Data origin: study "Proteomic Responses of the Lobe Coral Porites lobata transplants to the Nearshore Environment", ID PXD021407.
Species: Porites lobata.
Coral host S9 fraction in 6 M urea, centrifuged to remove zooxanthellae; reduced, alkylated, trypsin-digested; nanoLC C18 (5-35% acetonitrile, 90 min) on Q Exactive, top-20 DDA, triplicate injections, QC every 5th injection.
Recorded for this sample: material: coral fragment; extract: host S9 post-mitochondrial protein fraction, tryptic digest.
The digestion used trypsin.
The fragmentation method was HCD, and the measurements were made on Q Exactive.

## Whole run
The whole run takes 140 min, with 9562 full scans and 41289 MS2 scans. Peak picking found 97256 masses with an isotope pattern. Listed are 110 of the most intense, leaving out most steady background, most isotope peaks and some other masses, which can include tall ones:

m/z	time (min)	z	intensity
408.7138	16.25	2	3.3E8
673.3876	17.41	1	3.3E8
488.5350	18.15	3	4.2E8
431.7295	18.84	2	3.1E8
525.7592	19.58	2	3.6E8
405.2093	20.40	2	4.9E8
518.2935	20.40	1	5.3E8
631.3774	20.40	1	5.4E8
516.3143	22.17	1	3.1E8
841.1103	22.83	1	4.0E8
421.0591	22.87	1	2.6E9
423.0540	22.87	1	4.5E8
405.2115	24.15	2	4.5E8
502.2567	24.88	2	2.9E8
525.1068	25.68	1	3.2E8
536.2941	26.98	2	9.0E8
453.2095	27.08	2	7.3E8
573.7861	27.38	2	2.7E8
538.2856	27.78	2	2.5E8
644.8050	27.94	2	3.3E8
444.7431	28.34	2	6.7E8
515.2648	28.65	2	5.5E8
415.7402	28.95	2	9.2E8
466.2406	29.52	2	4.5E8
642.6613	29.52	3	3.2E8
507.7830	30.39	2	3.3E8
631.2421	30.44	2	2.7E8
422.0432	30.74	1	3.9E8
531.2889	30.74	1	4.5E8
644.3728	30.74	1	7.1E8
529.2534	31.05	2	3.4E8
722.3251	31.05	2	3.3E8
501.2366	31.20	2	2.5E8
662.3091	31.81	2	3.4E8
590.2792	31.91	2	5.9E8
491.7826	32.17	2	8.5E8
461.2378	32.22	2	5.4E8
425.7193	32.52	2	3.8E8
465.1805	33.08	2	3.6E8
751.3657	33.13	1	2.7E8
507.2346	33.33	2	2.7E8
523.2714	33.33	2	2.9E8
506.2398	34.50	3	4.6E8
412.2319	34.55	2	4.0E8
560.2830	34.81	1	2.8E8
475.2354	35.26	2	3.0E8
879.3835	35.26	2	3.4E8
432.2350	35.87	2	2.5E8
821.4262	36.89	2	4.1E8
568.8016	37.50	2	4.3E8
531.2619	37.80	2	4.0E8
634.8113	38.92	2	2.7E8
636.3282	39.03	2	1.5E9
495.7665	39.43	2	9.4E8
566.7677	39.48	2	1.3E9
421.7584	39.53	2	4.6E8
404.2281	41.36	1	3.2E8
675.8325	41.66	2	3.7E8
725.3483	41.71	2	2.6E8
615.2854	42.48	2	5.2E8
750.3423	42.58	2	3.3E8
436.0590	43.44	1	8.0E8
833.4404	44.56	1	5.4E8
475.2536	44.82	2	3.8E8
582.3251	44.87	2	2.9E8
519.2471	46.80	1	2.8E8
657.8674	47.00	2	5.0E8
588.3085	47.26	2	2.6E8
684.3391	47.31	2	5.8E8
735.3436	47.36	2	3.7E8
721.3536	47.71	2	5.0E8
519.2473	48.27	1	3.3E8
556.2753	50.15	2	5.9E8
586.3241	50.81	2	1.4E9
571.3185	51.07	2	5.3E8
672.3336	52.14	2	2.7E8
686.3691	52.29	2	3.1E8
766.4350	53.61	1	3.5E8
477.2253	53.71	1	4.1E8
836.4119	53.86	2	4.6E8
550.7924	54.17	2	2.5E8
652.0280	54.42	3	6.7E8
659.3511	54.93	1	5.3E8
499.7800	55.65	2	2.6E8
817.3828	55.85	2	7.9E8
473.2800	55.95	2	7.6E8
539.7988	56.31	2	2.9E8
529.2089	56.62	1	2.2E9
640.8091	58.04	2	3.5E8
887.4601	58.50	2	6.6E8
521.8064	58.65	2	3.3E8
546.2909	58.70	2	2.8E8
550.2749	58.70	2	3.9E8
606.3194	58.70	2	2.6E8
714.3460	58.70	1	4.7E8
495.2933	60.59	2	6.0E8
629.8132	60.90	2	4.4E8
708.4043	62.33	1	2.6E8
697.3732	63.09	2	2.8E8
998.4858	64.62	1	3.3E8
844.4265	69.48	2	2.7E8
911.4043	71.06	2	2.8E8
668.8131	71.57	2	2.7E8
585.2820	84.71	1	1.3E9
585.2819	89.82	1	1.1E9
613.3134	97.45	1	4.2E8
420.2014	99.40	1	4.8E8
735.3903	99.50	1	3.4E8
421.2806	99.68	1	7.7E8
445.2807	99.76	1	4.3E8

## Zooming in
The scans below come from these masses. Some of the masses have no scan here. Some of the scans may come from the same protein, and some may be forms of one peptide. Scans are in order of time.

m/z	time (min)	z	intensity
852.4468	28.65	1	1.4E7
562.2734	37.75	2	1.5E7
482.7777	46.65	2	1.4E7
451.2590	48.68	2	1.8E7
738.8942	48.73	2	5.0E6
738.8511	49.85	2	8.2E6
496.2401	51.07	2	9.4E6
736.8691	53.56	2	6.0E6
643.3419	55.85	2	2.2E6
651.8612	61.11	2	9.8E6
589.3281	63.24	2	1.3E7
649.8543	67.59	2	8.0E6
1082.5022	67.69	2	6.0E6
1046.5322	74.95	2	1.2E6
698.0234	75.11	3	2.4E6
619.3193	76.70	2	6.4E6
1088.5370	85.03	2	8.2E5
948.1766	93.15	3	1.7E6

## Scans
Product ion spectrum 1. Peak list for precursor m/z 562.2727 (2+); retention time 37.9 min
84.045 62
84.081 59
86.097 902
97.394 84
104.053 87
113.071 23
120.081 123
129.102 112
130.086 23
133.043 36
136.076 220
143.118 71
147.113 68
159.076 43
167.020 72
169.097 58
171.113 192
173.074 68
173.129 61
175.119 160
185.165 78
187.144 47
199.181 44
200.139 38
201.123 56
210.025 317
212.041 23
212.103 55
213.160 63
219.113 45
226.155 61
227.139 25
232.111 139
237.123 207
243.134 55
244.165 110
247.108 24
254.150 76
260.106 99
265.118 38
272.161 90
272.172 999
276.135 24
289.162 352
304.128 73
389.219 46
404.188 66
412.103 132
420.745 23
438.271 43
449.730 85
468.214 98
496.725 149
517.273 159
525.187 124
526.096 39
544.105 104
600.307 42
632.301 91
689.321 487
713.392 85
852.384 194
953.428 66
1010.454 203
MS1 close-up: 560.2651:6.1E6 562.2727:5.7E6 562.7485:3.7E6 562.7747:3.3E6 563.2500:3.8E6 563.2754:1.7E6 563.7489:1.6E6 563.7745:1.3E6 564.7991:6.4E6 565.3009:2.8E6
Interpreted peaks: {"86.097": "Imm-L/I", "689.321": "y6", "289.162": "y2", "136.076": "Imm-Y", "237.123": "internal TY-CO", "1010.454": "y9", "852.384": "y7", "171.113": "b2", "175.119": "y1", "517.273": "y4", "496.725": "y9-H2O++", "244.165": "a3", "468.214": "y8-H2O++", "632.301": "y5", "272.161": "b3", "254.150": "b3-H2O", "143.118": "a2", "404.188": "y3", "953.428": "y8", "159.076": "internal GT", "265.118": "internal TY", "247.108": "internal TY-H2O"}
Best candidate: IGTYGDLDNR [confident]
Protein: Dihydropyrimidine dehydrogenase [NADP(+)] (PLOB_00007355, A0ABN8QN57)

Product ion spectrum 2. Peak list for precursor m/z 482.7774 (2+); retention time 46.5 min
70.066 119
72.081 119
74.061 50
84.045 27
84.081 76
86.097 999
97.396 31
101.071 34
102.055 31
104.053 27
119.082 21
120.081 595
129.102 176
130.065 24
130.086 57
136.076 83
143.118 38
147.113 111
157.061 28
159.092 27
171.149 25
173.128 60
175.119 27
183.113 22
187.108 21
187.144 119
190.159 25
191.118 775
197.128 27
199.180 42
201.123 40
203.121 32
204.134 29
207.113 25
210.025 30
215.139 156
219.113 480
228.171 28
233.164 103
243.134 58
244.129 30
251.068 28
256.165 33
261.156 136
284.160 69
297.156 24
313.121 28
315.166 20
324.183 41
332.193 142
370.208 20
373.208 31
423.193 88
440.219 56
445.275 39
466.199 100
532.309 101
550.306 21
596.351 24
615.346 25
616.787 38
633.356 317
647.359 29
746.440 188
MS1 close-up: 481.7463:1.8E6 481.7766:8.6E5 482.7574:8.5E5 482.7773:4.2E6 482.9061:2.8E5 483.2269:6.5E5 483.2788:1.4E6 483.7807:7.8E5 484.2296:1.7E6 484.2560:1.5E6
Interpreted peaks: {"86.097": "Imm-L/I", "191.118": "a2", "120.081": "Imm-F", "219.113": "b2", "633.356": "b6", "746.440": "y7", "129.102": "y1-H2O", "215.139": "internal IT", "332.193": "b3", "261.156": "y2", "187.144": "internal IT-CO", "147.113": "y1", "532.309": "y5", "84.081": "Imm-K-NH3", "173.128": "internal SI-CO", "130.086": "y1-NH3", "74.061": "Imm-T", "201.123": "internal SI", "445.275": "y4", "373.208": "internal TSIA", "244.129": "y2-NH3", "197.128": "internal IT-H2O", "615.346": "b6-H2O", "183.113": "internal SI-H2O", "315.166": "y3-NH3"}
Best candidate: AFITSIANK [confident]
Protein: Dihydropyrimidine dehydrogenase [NADP(+)] (PLOB_00007355, A0ABN8QN57)

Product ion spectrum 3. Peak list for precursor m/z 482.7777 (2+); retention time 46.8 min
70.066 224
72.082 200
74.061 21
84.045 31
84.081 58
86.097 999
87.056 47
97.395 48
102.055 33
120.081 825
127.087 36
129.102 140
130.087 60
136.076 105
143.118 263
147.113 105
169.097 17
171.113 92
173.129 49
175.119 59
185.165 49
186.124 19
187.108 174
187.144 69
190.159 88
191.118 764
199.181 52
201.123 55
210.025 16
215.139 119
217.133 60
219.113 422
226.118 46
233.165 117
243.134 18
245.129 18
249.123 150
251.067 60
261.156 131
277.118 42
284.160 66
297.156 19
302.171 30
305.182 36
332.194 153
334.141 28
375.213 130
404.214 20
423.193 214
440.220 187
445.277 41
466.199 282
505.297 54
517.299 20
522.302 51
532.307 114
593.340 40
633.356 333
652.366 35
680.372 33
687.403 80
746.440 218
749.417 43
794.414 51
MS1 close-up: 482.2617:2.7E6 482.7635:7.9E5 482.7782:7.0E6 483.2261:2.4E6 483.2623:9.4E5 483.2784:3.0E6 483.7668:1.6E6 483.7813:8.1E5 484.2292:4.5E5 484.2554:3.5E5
The same precursor as scan 2 and at about the same time. Shared peaks include that scan's b2, b3, b6, y1, y2, y4, y5 and y7.
Interpreted peaks: {"86.097": "Imm-L/I", "120.081": "Imm-F", "191.118": "a2", "219.113": "b2", "633.356": "b6", "746.440": "y7", "332.194": "b3", "129.102": "y1-H2O", "261.156": "y2", "215.139": "internal IT", "532.307": "y5", "147.113": "y1", "187.144": "internal IT-CO", "284.160": "internal ITS-H2O", "130.087": "y1-NH3", "84.081": "Imm-K-NH3", "201.123": "internal SI", "173.129": "internal SI-CO", "87.056": "Imm-N", "445.277": "y4", "302.171": "internal ITS", "74.061": "Imm-T"}
Best candidate: AFITSIANK [confident]
Protein: Dihydropyrimidine dehydrogenase [NADP(+)] (PLOB_00007355, A0ABN8QN57)

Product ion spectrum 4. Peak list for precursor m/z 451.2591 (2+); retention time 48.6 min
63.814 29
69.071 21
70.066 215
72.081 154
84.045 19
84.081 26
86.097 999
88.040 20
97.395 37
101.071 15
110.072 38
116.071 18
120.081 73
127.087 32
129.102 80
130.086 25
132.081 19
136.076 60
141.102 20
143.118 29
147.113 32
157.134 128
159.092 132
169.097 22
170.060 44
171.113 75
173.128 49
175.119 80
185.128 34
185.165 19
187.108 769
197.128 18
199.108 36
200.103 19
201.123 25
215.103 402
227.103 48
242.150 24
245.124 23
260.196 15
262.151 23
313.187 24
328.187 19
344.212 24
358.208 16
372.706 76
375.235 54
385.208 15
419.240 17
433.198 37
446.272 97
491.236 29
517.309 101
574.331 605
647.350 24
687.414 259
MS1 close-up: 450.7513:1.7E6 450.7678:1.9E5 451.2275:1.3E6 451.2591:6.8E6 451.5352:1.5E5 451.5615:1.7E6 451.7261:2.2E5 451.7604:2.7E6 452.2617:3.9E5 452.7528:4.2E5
Interpreted peaks: {"86.097": "Imm-L/I", "187.108": "a2", "574.331": "y6", "215.103": "b2", "687.414": "y7", "72.081": "Imm-V", "157.134": "internal AL-CO", "517.309": "y5", "446.272": "y4", "175.119": "y1", "171.113": "internal IG", "375.235": "y3", "173.128": "internal LS-CO", "185.128": "internal AL", "143.118": "internal IG-CO", "201.123": "internal LS", "313.187": "internal IGAA", "344.212": "y7++", "242.150": "internal IGA", "262.151": "y2", "245.124": "y2-NH3", "88.040": "a1", "200.103": "internal GAA", "328.187": "b3", "358.208": "y3-NH3", "385.208": "b4"}
Best candidate: DVIGAALSR [confident]
Protein: Dihydropyrimidine dehydrogenase [NADP(+)] (PLOB_00007355, A0ABN8QN57)

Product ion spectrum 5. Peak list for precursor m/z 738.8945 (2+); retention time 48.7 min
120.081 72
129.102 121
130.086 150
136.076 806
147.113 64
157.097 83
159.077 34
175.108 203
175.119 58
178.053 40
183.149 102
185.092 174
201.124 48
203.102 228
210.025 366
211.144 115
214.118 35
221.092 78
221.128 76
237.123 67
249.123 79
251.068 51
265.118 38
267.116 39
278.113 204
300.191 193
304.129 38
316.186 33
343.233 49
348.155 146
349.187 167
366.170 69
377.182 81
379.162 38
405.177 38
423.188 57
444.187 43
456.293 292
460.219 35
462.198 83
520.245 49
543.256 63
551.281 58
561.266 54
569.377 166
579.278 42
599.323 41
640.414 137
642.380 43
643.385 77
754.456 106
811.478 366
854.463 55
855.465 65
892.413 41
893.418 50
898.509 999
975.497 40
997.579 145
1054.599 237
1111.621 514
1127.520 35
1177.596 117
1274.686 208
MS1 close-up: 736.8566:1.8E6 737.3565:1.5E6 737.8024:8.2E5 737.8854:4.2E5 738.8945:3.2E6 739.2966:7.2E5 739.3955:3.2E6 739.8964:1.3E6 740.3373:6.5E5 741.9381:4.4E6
Interpreted peaks: {"898.509": "y9", "136.076": "Imm-Y", "1111.621": "y12", "811.478": "y8", "456.293": "y4", "1054.599": "y11", "203.102": "b2", "1274.686": "y13", "278.113": "internal YGG", "175.108": "a2", "300.191": "y3", "185.092": "b2-H2O", "569.377": "y5", "348.155": "b3-H2O", "997.579": "y10", "640.414": "y6", "129.102": "internal GV-CO", "1177.596": "b12", "211.144": "internal PI", "754.456": "y7", "183.149": "internal PI-CO", "157.097": "internal GV", "462.198": "b5-H2O", "377.182": "internal YGGV", "221.092": "internal YG", "366.170": "b3", "237.123": "internal TY-CO", "551.281": "a6", "423.188": "b4", "561.266": "b6-H2O", "579.278": "b6", "405.177": "b4-H2O", "265.118": "internal TY", "379.162": "internal TYGG", "214.118": "internal GGV"}
Best candidate: TTYGGVSGNAIRPIA [confident]
Protein: Dihydropyrimidine dehydrogenase [NADP(+)] (PLOB_00007355, A0ABN8QN57)

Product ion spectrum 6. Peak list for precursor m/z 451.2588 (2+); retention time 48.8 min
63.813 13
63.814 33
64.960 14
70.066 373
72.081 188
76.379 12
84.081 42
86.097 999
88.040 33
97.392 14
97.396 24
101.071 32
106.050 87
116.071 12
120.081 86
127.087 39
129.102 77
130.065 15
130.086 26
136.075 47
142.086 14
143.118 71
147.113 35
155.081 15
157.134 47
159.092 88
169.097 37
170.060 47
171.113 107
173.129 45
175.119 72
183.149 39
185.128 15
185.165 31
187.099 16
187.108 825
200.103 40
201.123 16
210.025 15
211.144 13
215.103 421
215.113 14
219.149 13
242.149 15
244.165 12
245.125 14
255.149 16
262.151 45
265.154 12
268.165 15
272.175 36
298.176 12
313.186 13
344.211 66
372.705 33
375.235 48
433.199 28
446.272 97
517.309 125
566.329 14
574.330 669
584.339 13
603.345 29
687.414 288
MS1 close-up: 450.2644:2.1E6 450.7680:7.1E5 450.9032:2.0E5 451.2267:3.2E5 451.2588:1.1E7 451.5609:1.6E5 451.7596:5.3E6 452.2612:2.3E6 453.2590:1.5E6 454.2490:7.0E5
The same precursor as scan 4 and at about the same time. The peaks in common include scan 4's y1, y2, y3, y4, y5, y6, y7 and y7++.
Interpreted peaks: {"86.097": "Imm-L/I", "187.108": "a2", "574.330": "y6", "215.103": "b2", "687.414": "y7", "72.081": "Imm-V", "517.309": "y5", "171.113": "internal IG", "446.272": "y4", "175.119": "y1", "143.118": "internal IG-CO", "344.211": "y7++", "375.235": "y3", "157.134": "internal AL-CO", "173.129": "internal LS-CO", "262.151": "y2", "200.103": "internal GAA", "88.040": "a1", "201.123": "internal LS", "185.128": "internal AL", "242.149": "internal IGA", "245.125": "y2-NH3", "313.186": "internal IGAA"}
Best candidate: DVIGAALSR [confident]
Protein: Dihydropyrimidine dehydrogenase [NADP(+)] (PLOB_00007355, A0ABN8QN57)

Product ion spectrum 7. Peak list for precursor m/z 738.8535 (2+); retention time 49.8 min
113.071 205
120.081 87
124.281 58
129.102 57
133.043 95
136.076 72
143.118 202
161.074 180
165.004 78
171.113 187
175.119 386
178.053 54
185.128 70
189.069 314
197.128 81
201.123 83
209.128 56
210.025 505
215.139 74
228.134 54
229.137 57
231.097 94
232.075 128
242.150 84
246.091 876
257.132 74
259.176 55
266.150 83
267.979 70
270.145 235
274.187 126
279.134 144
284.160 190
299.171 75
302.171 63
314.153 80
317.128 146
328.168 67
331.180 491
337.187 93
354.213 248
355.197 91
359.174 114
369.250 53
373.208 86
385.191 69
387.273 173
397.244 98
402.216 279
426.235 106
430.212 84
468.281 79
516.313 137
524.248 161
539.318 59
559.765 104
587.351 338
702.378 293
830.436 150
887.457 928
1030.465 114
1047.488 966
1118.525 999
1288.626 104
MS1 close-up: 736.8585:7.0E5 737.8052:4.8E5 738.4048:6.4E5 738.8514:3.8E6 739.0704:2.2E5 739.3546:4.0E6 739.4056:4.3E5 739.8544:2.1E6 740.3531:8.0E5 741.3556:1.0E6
Interpreted peaks: {"1118.525": "y10", "1047.488": "y9", "887.457": "y8", "246.091": "b3", "331.180": "a4", "175.119": "y1", "587.351": "y5", "189.069": "b2", "702.378": "y6", "402.216": "a5", "143.118": "internal GL-CO", "171.113": "internal GL", "161.074": "a2", "387.273": "y3", "524.248": "y9++", "830.436": "y7", "516.313": "y4", "232.075": "internal AC(+57.02)", "274.187": "y2", "1030.465": "y9-NH3", "359.174": "b4", "1288.626": "y12", "559.765": "y10++", "133.043": "Imm-C(cam)", "430.212": "b5", "242.150": "internal GLA", "185.128": "internal LA"}
Best candidate: GMGLAC(+57.02)GQDAELVR [confident]
Protein: Dihydropyrimidine dehydrogenase [NADP(+)] (PLOB_00007355, A0ABN8QN57)

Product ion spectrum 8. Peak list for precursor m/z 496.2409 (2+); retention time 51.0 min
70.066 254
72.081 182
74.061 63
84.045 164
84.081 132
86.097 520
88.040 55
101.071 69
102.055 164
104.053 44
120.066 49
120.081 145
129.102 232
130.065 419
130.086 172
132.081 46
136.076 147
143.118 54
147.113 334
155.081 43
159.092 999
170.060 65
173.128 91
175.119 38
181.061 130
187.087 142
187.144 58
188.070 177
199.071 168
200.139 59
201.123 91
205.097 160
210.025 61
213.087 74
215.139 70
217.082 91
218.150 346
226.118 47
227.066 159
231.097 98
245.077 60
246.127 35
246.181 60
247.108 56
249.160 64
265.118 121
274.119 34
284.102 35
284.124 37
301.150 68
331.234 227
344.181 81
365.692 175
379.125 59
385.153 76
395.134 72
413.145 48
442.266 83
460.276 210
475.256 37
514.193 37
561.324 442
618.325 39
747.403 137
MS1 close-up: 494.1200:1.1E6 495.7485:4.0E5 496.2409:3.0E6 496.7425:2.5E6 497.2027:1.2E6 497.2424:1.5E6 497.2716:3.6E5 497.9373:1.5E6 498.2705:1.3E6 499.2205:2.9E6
Interpreted peaks: {"159.092": "Imm-W", "86.097": "Imm-L/I", "561.324": "y5", "218.150": "y2", "147.113": "y1", "129.102": "y1-H2O", "331.234": "y3", "460.276": "y4", "365.692": "y6-NH3++", "130.086": "y1-NH3", "84.045": "Imm-E-H2O", "102.055": "a1", "227.066": "b2-H2O", "747.403": "y6", "84.081": "Imm-K-NH3", "231.097": "internal TE", "217.082": "a2", "201.123": "y2-NH3", "442.266": "y4-H2O", "344.181": "internal TEL", "213.087": "internal TE-H2O", "74.061": "Imm-T", "245.077": "b2", "200.139": "y2-H2O", "88.040": "Imm-D", "413.145": "b3-H2O", "514.193": "b4-H2O"}
Best candidate: EDWTELAK [confident]
Protein: Dihydropyrimidine dehydrogenase [NADP(+)] (PLOB_00007355, A0ABN8QN57)

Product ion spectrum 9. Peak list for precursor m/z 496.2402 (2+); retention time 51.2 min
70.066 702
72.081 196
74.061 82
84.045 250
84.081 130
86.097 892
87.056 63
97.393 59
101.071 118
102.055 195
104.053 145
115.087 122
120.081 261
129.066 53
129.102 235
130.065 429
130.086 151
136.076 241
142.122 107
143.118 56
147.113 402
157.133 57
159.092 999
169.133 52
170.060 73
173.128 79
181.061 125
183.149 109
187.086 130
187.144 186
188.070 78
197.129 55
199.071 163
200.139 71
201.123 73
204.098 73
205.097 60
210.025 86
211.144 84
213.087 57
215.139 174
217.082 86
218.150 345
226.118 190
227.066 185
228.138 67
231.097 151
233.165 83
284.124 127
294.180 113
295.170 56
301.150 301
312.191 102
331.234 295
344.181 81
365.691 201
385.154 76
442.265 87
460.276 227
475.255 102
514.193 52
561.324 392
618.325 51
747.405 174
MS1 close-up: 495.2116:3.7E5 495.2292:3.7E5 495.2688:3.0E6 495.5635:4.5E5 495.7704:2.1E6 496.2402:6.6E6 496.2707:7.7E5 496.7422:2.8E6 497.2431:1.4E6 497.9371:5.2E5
Same precursor as scan 8 and at about the same time. Shared peaks include scan 8's y1, y2, y3, y4, y5 and y6.
Interpreted peaks: {"159.092": "Imm-W", "86.097": "Imm-L/I", "147.113": "y1", "561.324": "y5", "218.150": "y2", "331.234": "y3", "84.045": "Imm-E-H2O", "129.102": "y1-H2O", "460.276": "y4", "365.691": "y6-NH3++", "102.055": "a1", "227.066": "b2-H2O", "747.405": "y6", "231.097": "internal TE", "130.086": "y1-NH3", "84.081": "Imm-K-NH3", "442.265": "y4-H2O", "217.082": "a2", "74.061": "Imm-T", "344.181": "internal TEL", "201.123": "y2-NH3", "200.139": "y2-H2O", "213.087": "internal TE-H2O", "514.193": "b4-H2O"}
Best candidate: EDWTELAK [confident]
Protein: Dihydropyrimidine dehydrogenase [NADP(+)] (PLOB_00007355, A0ABN8QN57)

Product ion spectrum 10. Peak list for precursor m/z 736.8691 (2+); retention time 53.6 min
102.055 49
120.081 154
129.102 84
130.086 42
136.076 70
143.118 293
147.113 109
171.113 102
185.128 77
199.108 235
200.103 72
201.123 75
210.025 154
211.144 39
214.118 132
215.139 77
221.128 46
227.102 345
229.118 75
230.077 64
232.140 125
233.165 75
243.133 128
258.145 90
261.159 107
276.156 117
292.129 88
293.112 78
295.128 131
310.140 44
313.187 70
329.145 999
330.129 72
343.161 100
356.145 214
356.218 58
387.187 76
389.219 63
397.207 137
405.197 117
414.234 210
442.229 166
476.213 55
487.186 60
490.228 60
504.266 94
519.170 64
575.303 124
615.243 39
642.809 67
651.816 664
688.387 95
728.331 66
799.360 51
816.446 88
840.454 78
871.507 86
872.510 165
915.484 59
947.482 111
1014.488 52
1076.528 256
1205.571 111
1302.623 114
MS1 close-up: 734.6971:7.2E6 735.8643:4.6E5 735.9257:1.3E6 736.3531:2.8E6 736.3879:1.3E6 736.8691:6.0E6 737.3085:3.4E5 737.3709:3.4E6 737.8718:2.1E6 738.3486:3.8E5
Interpreted peaks: {"651.816": "y11++", "143.118": "a2", "1076.528": "y9", "356.145": "internal PEE", "397.207": "b4", "575.303": "y5", "405.197": "y3", "276.156": "y2", "1302.623": "y11", "947.482": "y8", "1205.571": "y10", "147.113": "y1", "171.113": "b2", "688.387": "y6", "504.266": "y4", "258.145": "y2-H2O", "816.446": "y7", "129.102": "y1-H2O", "387.187": "y3-H2O", "313.187": "internal QLA", "642.809": "y11-H2O++", "728.331": "internal PEEMQL", "487.186": "internal PEEM", "102.055": "Imm-E", "130.086": "y1-NH3", "615.243": "internal PEEMQ"}
Best candidate: AVPEEMQLAVEEK [confident]
Protein: Dihydropyrimidine dehydrogenase [NADP(+)] (PLOB_00007355, A0ABN8QN57)

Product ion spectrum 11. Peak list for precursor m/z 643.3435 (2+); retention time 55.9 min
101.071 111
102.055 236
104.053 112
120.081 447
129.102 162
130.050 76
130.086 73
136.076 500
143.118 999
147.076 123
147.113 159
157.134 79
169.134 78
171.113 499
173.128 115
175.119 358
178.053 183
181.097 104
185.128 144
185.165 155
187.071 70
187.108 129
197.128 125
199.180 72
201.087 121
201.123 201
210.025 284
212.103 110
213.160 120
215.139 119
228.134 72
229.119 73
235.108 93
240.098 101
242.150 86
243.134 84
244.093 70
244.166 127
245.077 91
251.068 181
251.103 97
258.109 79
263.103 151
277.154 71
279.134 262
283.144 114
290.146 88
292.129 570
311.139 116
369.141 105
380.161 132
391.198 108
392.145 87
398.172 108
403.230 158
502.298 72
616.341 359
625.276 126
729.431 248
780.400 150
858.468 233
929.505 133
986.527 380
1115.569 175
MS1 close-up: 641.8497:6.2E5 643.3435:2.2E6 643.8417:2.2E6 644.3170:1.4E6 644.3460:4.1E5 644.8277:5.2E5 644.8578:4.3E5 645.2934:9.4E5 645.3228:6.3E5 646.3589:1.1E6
Interpreted peaks: {"143.118": "a2", "171.113": "b2", "986.527": "y9", "616.341": "y5", "175.119": "y1", "729.431": "y6", "102.055": "Imm-E", "858.468": "y7", "1115.569": "y10", "403.230": "y3", "929.505": "y8", "240.098": "internal EGA-H2O", "290.146": "y2", "258.109": "internal EGA", "502.298": "y4"}
Best candidate: GIEGAEINVLDR [confident]
Protein: Peptidase M14 domain-containing protein (PLOB_00047527, A0ABN8PSA5)

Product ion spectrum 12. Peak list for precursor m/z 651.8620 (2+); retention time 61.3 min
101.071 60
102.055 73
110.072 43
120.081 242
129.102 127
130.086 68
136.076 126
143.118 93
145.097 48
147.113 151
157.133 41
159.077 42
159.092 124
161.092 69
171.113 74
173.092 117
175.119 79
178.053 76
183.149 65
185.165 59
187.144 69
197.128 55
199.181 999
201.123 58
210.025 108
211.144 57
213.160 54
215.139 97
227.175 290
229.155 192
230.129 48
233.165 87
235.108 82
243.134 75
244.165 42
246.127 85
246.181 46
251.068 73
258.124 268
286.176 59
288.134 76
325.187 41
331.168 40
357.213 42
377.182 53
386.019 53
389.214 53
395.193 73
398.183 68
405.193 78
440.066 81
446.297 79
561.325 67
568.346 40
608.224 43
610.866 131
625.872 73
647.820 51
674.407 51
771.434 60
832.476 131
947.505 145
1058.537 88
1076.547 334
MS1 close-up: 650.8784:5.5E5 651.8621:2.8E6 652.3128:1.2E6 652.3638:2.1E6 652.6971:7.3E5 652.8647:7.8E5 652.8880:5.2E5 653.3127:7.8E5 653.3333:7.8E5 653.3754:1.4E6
Interpreted peaks: {"199.181": "a2", "1076.547": "y10", "227.175": "b2", "229.155": "y2-NH3", "147.113": "y1", "947.505": "y9", "832.476": "y8", "129.102": "y1-H2O", "215.139": "internal TL", "1058.537": "y10-H2O", "446.297": "y4", "243.134": "internal IE", "102.055": "Imm-E", "187.144": "internal TL-CO", "130.086": "y1-NH3", "561.325": "y5", "185.165": "internal LV-CO", "201.123": "internal SL", "197.128": "internal TL-H2O", "213.160": "internal LV", "674.407": "y6", "246.181": "y2", "159.077": "internal GT"}
Best candidate: LIEDGTLDSLVK [confident]
Protein: Xylose isomerase (PLOB_00027716, A0ABN8NRW2)

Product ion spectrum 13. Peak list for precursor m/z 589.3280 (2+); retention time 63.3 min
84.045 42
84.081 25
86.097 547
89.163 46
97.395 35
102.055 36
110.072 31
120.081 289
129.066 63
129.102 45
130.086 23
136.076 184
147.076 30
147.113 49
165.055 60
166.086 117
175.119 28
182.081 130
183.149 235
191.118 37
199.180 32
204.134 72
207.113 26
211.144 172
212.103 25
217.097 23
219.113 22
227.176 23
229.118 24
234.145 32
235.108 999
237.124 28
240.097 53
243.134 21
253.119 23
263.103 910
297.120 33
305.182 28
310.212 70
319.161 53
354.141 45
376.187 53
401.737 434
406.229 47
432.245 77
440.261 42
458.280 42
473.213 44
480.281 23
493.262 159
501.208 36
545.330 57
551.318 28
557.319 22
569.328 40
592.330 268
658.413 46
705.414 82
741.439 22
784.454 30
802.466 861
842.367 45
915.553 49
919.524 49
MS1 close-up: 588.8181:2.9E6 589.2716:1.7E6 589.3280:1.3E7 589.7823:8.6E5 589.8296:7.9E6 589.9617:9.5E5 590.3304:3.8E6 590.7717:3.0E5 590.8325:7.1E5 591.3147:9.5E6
Interpreted peaks: {"235.108": "a2", "263.103": "b2", "802.466": "y8", "86.097": "Imm-L/I", "401.737": "y8++", "120.081": "Imm-F", "592.330": "y6", "183.149": "internal LP-CO", "211.144": "internal LP", "493.262": "y5", "705.414": "y7", "310.212": "internal PIV", "376.187": "b3", "147.113": "y1", "915.553": "y9", "406.229": "y4", "129.102": "y1-H2O", "458.280": "y9++", "569.328": "internal PIVSTA", "234.145": "y2", "784.454": "y8-H2O", "305.182": "y3", "84.081": "Imm-K-NH3", "130.086": "y1-NH3"}
Best candidate: DFLPIVSTASK [confident]
Protein: Dihydropyrimidine dehydrogenase [NADP(+)] (PLOB_00007355, A0ABN8QN57)

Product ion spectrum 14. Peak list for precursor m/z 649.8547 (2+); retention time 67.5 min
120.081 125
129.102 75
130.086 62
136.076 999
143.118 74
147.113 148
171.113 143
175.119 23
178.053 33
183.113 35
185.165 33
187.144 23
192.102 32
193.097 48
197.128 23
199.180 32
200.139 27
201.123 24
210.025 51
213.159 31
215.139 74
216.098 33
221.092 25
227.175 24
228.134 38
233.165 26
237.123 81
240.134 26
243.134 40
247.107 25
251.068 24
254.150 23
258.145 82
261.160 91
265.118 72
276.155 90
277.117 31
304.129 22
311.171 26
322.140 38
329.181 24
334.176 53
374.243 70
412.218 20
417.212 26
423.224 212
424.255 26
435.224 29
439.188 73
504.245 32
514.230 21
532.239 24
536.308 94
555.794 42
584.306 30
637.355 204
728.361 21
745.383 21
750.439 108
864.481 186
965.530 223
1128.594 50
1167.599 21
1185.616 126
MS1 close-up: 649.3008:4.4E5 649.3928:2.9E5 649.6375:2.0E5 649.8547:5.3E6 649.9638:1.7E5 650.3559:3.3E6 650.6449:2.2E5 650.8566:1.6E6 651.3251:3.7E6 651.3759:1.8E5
Interpreted peaks: {"136.076": "Imm-Y", "965.530": "y8", "423.224": "y3", "637.355": "y5", "864.481": "y7", "147.113": "y1", "171.113": "b2", "1185.616": "y10", "120.081": "Imm-F", "750.439": "y6", "536.308": "y4", "261.160": "internal IF", "276.155": "y2", "258.145": "y2-H2O", "237.123": "internal YT-CO", "129.102": "y1-H2O", "143.118": "a2", "215.139": "internal LT", "265.118": "internal YT", "130.086": "y1-NH3", "334.176": "b3", "1128.594": "y9", "193.097": "internal GY-CO", "555.794": "y9-H2O++", "228.134": "internal NL", "322.140": "internal GYT", "216.098": "internal TN", "277.117": "internal FE", "584.306": "y10-H2O++", "435.224": "b4", "200.139": "internal NL-CO", "417.212": "b4-H2O", "233.165": "internal IF-CO", "311.171": "internal TNL-H2O", "221.092": "internal GY", "247.107": "internal YT-H2O", "532.239": "b5-NH3", "329.181": "internal TNL", "197.128": "internal LT-H2O", "187.144": "internal LT-CO", "304.129": "internal GYT-H2O", "745.383": "b7-H2O", "1167.599": "y10-H2O"}
Best candidate: LGYTNLTIFEK [confident]
Protein: Dihydropyrimidine dehydrogenase [NADP(+)] (PLOB_00007355, A0ABN8QN57)

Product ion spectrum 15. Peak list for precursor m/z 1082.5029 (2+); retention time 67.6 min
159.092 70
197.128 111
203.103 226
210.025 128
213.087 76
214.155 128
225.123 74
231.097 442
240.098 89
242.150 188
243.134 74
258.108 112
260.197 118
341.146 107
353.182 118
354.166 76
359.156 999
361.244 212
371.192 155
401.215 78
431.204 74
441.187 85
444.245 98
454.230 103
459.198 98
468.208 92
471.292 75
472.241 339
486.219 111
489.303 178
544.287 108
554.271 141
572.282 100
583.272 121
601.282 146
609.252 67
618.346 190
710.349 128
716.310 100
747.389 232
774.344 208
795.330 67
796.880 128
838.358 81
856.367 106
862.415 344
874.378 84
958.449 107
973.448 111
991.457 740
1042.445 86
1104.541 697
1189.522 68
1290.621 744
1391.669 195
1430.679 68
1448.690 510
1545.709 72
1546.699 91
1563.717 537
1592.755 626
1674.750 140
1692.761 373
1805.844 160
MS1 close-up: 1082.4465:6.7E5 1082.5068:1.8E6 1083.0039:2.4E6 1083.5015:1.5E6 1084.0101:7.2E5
Interpreted peaks: {"359.156": "b3", "1290.621": "y10", "991.457": "y8", "1104.541": "y9", "1563.717": "y13", "1448.690": "y12", "231.097": "b2", "1692.761": "y14", "862.415": "y7", "472.241": "b4", "747.389": "y6", "203.103": "a2", "361.244": "y3", "1391.669": "y11", "618.346": "y5", "242.150": "internal QL", "489.303": "y4", "1805.844": "y15", "371.192": "internal EQL", "601.282": "b5", "1674.750": "y14-H2O", "214.155": "internal QL-CO", "583.272": "b5-H2O", "260.197": "y2", "353.182": "internal EQL-H2O", "258.108": "internal EQ", "486.219": "internal QLED", "973.448": "y8-H2O", "341.146": "b3-H2O", "958.449": "y16-H2O++", "856.367": "b8-H2O", "454.230": "b4-H2O", "716.310": "b6", "444.245": "a4", "1546.699": "y13-NH3", "240.098": "internal EQ-H2O", "1042.445": "b9-H2O", "874.378": "b8", "213.087": "b2-H2O", "471.292": "y4-H2O", "225.123": "internal LE-H2O", "243.134": "internal LE", "1545.709": "y13-H2O", "159.092": "Imm-W", "1430.679": "y12-H2O"}
Best candidate: TEQLEDGTWIEDEEQTLK [confident]
Protein: Dihydropyrimidine dehydrogenase [NADP(+)] (PLOB_00007355, A0ABN8QN57)

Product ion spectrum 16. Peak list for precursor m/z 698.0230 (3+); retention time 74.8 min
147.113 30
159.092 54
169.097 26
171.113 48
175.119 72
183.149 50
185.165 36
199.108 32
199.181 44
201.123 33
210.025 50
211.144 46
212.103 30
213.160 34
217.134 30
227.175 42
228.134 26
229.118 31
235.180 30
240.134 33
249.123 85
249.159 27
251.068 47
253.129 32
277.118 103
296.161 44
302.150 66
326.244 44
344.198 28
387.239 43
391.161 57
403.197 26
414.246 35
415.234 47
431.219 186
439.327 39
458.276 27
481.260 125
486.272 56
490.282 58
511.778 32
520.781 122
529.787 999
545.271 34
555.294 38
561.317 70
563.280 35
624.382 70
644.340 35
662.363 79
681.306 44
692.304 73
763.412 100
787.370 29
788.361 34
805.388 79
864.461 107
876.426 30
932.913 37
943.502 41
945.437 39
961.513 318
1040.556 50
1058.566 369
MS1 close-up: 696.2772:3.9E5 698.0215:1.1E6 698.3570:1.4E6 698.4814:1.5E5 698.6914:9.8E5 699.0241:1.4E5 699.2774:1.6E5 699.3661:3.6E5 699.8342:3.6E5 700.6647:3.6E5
Interpreted peaks: no assignments
Best candidate: none found

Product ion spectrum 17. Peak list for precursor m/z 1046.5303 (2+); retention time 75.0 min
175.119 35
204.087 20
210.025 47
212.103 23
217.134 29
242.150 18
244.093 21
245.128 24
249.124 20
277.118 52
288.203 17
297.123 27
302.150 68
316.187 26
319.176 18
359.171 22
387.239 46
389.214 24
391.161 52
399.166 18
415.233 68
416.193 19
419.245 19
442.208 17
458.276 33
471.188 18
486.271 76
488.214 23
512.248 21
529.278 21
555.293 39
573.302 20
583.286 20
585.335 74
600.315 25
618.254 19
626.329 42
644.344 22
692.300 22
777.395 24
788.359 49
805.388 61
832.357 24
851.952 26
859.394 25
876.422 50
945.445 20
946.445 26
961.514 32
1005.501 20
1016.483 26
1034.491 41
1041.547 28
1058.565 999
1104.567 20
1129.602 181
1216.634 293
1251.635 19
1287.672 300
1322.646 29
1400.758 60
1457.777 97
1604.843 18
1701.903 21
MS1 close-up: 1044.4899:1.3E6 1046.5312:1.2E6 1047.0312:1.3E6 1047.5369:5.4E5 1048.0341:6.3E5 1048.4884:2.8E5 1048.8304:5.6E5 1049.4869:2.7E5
Interpreted peaks: no assignments
Best candidate: no reliable match

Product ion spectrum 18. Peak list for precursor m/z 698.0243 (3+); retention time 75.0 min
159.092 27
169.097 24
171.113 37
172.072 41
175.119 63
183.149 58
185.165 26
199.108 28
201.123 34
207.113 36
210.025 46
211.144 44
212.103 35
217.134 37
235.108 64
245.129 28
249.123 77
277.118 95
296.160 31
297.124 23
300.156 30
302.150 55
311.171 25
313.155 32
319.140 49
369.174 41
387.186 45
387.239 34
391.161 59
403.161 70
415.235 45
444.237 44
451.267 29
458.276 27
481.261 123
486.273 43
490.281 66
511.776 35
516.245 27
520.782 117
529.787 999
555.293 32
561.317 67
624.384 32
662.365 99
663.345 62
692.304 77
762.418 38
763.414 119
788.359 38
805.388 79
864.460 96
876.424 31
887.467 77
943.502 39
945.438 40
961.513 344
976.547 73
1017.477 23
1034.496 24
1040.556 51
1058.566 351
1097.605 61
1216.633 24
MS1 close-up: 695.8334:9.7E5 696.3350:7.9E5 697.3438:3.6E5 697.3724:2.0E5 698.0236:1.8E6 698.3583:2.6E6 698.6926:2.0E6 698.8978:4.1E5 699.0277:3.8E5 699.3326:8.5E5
Interpreted peaks: no assignments
Best candidate: not identified

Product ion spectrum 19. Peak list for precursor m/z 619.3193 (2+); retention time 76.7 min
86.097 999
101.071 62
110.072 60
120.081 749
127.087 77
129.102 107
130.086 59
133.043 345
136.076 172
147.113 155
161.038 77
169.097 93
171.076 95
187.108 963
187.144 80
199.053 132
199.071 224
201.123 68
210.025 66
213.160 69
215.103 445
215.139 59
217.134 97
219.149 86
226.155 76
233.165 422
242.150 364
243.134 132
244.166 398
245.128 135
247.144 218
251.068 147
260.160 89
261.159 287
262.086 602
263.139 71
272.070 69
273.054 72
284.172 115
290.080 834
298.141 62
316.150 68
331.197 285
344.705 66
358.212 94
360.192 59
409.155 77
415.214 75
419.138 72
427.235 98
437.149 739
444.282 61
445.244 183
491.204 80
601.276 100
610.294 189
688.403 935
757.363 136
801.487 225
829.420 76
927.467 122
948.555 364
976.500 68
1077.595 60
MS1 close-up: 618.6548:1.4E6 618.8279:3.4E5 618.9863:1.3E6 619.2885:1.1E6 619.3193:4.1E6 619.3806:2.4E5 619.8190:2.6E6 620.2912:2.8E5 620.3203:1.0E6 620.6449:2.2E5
Interpreted peaks: {"86.097": "Imm-L/I", "688.403": "y6", "290.080": "b2", "120.081": "Imm-F", "437.149": "b3", "262.086": "a2", "233.165": "internal FL-CO", "244.166": "y2", "948.555": "y8", "133.043": "a1", "261.159": "internal FL", "331.197": "y3", "801.487": "y7", "445.244": "internal PFLS", "147.113": "y1", "245.128": "internal PF", "129.102": "y1-H2O", "217.134": "internal PF-CO", "358.212": "internal FLP", "409.155": "a3", "226.155": "y2-H2O", "419.138": "b3-H2O", "272.070": "b2-H2O", "201.123": "internal LS", "344.705": "y6++", "444.282": "y4", "1077.595": "y9", "130.086": "y1-NH3"}
Best candidate: C(+57.02)EFLPFLSPK [confident]
Protein: Dihydropyrimidine dehydrogenase [NADP(+)] (PLOB_00007355, A0ABN8QN57)

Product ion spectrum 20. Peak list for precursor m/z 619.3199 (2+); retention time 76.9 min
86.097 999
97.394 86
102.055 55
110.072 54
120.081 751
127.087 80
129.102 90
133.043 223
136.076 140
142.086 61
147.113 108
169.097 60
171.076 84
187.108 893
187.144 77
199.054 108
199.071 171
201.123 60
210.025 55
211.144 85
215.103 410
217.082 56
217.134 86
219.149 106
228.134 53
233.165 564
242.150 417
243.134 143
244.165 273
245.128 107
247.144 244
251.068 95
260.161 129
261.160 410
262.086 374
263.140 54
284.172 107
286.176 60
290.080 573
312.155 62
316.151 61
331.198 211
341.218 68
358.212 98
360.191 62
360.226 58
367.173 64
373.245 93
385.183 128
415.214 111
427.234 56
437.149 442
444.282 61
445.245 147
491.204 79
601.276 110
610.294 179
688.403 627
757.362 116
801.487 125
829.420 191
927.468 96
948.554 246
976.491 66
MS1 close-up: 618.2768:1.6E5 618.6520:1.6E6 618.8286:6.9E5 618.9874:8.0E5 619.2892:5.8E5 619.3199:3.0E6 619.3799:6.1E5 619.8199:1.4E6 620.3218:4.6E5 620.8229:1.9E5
Same precursor as scan 19 and at about the same time. The peaks in common include scan 19's b3, y1, y2, y3, y4, y6, y7 and y8.
Interpreted peaks: {"86.097": "Imm-L/I", "120.081": "Imm-F", "688.403": "y6", "290.080": "b2", "233.165": "internal FL-CO", "437.149": "b3", "261.160": "internal FL", "262.086": "a2", "244.165": "y2", "948.554": "y8", "133.043": "a1", "331.198": "y3", "445.245": "internal PFLS", "801.487": "y7", "147.113": "y1", "245.128": "internal PF", "358.212": "internal FLP", "129.102": "y1-H2O", "217.134": "internal PF-CO", "211.144": "internal LP", "444.282": "y4", "201.123": "internal LS", "102.055": "Imm-E"}
Best candidate: C(+57.02)EFLPFLSPK [confident]
Protein: Dihydropyrimidine dehydrogenase [NADP(+)] (PLOB_00007355, A0ABN8QN57)

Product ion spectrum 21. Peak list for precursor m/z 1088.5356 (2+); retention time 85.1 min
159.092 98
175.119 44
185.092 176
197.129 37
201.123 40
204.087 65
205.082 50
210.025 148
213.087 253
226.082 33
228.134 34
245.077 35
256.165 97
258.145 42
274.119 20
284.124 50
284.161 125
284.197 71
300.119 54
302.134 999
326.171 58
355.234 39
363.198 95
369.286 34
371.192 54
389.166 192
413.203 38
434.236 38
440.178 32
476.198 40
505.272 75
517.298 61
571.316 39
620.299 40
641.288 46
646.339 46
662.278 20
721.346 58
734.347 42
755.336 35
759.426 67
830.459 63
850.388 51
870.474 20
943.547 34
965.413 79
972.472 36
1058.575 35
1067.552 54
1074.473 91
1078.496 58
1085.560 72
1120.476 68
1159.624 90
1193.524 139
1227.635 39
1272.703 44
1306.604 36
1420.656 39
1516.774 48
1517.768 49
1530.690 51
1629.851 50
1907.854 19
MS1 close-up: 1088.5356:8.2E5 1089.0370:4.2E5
Interpreted peaks: {"213.087": "b2-H2O", "1159.624": "y10", "759.426": "y6", "830.459": "y7", "517.298": "y4", "1629.851": "y14", "1517.768": "y13 iso1", "1516.774": "y13", "646.339": "y5", "641.288": "b6-H2O", "1272.703": "y11", "258.145": "y2-H2O", "1058.575": "y9", "943.547": "y8"}
Best candidate: ETNSNLDELTDLALELQEK at M+1 [confident]
Protein: Xylose isomerase (PLOB_00027716, A0ABN8NRW2)

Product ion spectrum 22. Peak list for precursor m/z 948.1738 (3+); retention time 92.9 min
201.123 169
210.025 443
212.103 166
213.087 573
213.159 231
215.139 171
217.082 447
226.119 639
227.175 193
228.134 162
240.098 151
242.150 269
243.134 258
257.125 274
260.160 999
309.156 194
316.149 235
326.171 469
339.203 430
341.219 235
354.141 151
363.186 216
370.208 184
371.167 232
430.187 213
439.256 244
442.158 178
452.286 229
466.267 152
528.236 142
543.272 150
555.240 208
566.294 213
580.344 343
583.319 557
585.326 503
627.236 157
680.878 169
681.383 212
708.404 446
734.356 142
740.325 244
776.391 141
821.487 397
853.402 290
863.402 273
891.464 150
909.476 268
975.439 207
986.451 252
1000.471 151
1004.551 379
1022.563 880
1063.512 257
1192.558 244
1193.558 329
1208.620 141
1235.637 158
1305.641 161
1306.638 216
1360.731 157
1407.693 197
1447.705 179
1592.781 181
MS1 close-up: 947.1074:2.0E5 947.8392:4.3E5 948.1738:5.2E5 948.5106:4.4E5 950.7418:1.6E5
Interpreted peaks: no assignments
Best candidate: none found

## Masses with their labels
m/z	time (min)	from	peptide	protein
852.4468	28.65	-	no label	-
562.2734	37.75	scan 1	IGTYGDLDNR	Dihydropyrimidine dehydrogenase [NADP(+)] (A0ABN8QN57)
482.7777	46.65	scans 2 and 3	AFITSIANK	Dihydropyrimidine dehydrogenase [NADP(+)] (A0ABN8QN57)
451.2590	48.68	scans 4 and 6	DVIGAALSR	Dihydropyrimidine dehydrogenase [NADP(+)] (A0ABN8QN57)
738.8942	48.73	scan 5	TTYGGVSGNAIRPIA	Dihydropyrimidine dehydrogenase [NADP(+)] (A0ABN8QN57)
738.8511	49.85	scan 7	GMGLAC(+57.02)GQDAELVR	Dihydropyrimidine dehydrogenase [NADP(+)] (A0ABN8QN57)
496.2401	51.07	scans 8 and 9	EDWTELAK	Dihydropyrimidine dehydrogenase [NADP(+)] (A0ABN8QN57)
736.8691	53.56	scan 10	AVPEEMQLAVEEK	Dihydropyrimidine dehydrogenase [NADP(+)] (A0ABN8QN57)
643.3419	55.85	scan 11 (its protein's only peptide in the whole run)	GIEGAEINVLDR	Peptidase M14 domain-containing protein (A0ABN8PSA5) (rests on one peptide)
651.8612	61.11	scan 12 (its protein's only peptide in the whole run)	LIEDGTLDSLVK	Xylose isomerase (A0ABN8NRW2) (rests on one peptide)
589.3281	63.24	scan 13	DFLPIVSTASK	Dihydropyrimidine dehydrogenase [NADP(+)] (A0ABN8QN57)
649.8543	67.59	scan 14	LGYTNLTIFEK	Dihydropyrimidine dehydrogenase [NADP(+)] (A0ABN8QN57)
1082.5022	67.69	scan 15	TEQLEDGTWIEDEEQTLK	Dihydropyrimidine dehydrogenase [NADP(+)] (A0ABN8QN57)
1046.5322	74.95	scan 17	no label	-
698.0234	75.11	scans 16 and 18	no label	-
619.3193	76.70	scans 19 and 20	C(+57.02)EFLPFLSPK	Dihydropyrimidine dehydrogenase [NADP(+)] (A0ABN8QN57)
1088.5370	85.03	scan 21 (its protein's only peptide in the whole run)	ETNSNLDELTDLALELQEK at M+1	Xylose isomerase (A0ABN8NRW2) (rests on one peptide)
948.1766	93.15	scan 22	no label	-

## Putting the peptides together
- Scans 1, 2, 3, 4, 5, 6, 7, 8, 9, 10, 13, 14, 15, 19 and 20: 11 peptides of Dihydropyrimidine dehydrogenase [NADP(+)] (PLOB_00007355, A0ABN8QN57). These scans cover residues 97-105, 207-217, 306-316, 370-392, 409-426, 646-653, 677-690, 758-772 and 922-940 of its 1024 residues.
- Scans 12 and 21: 2 peptides of Xylose isomerase (PLOB_00027716, A0ABN8NRW2). These scans cover residues 138-156 and 397-408 of its 460 residues.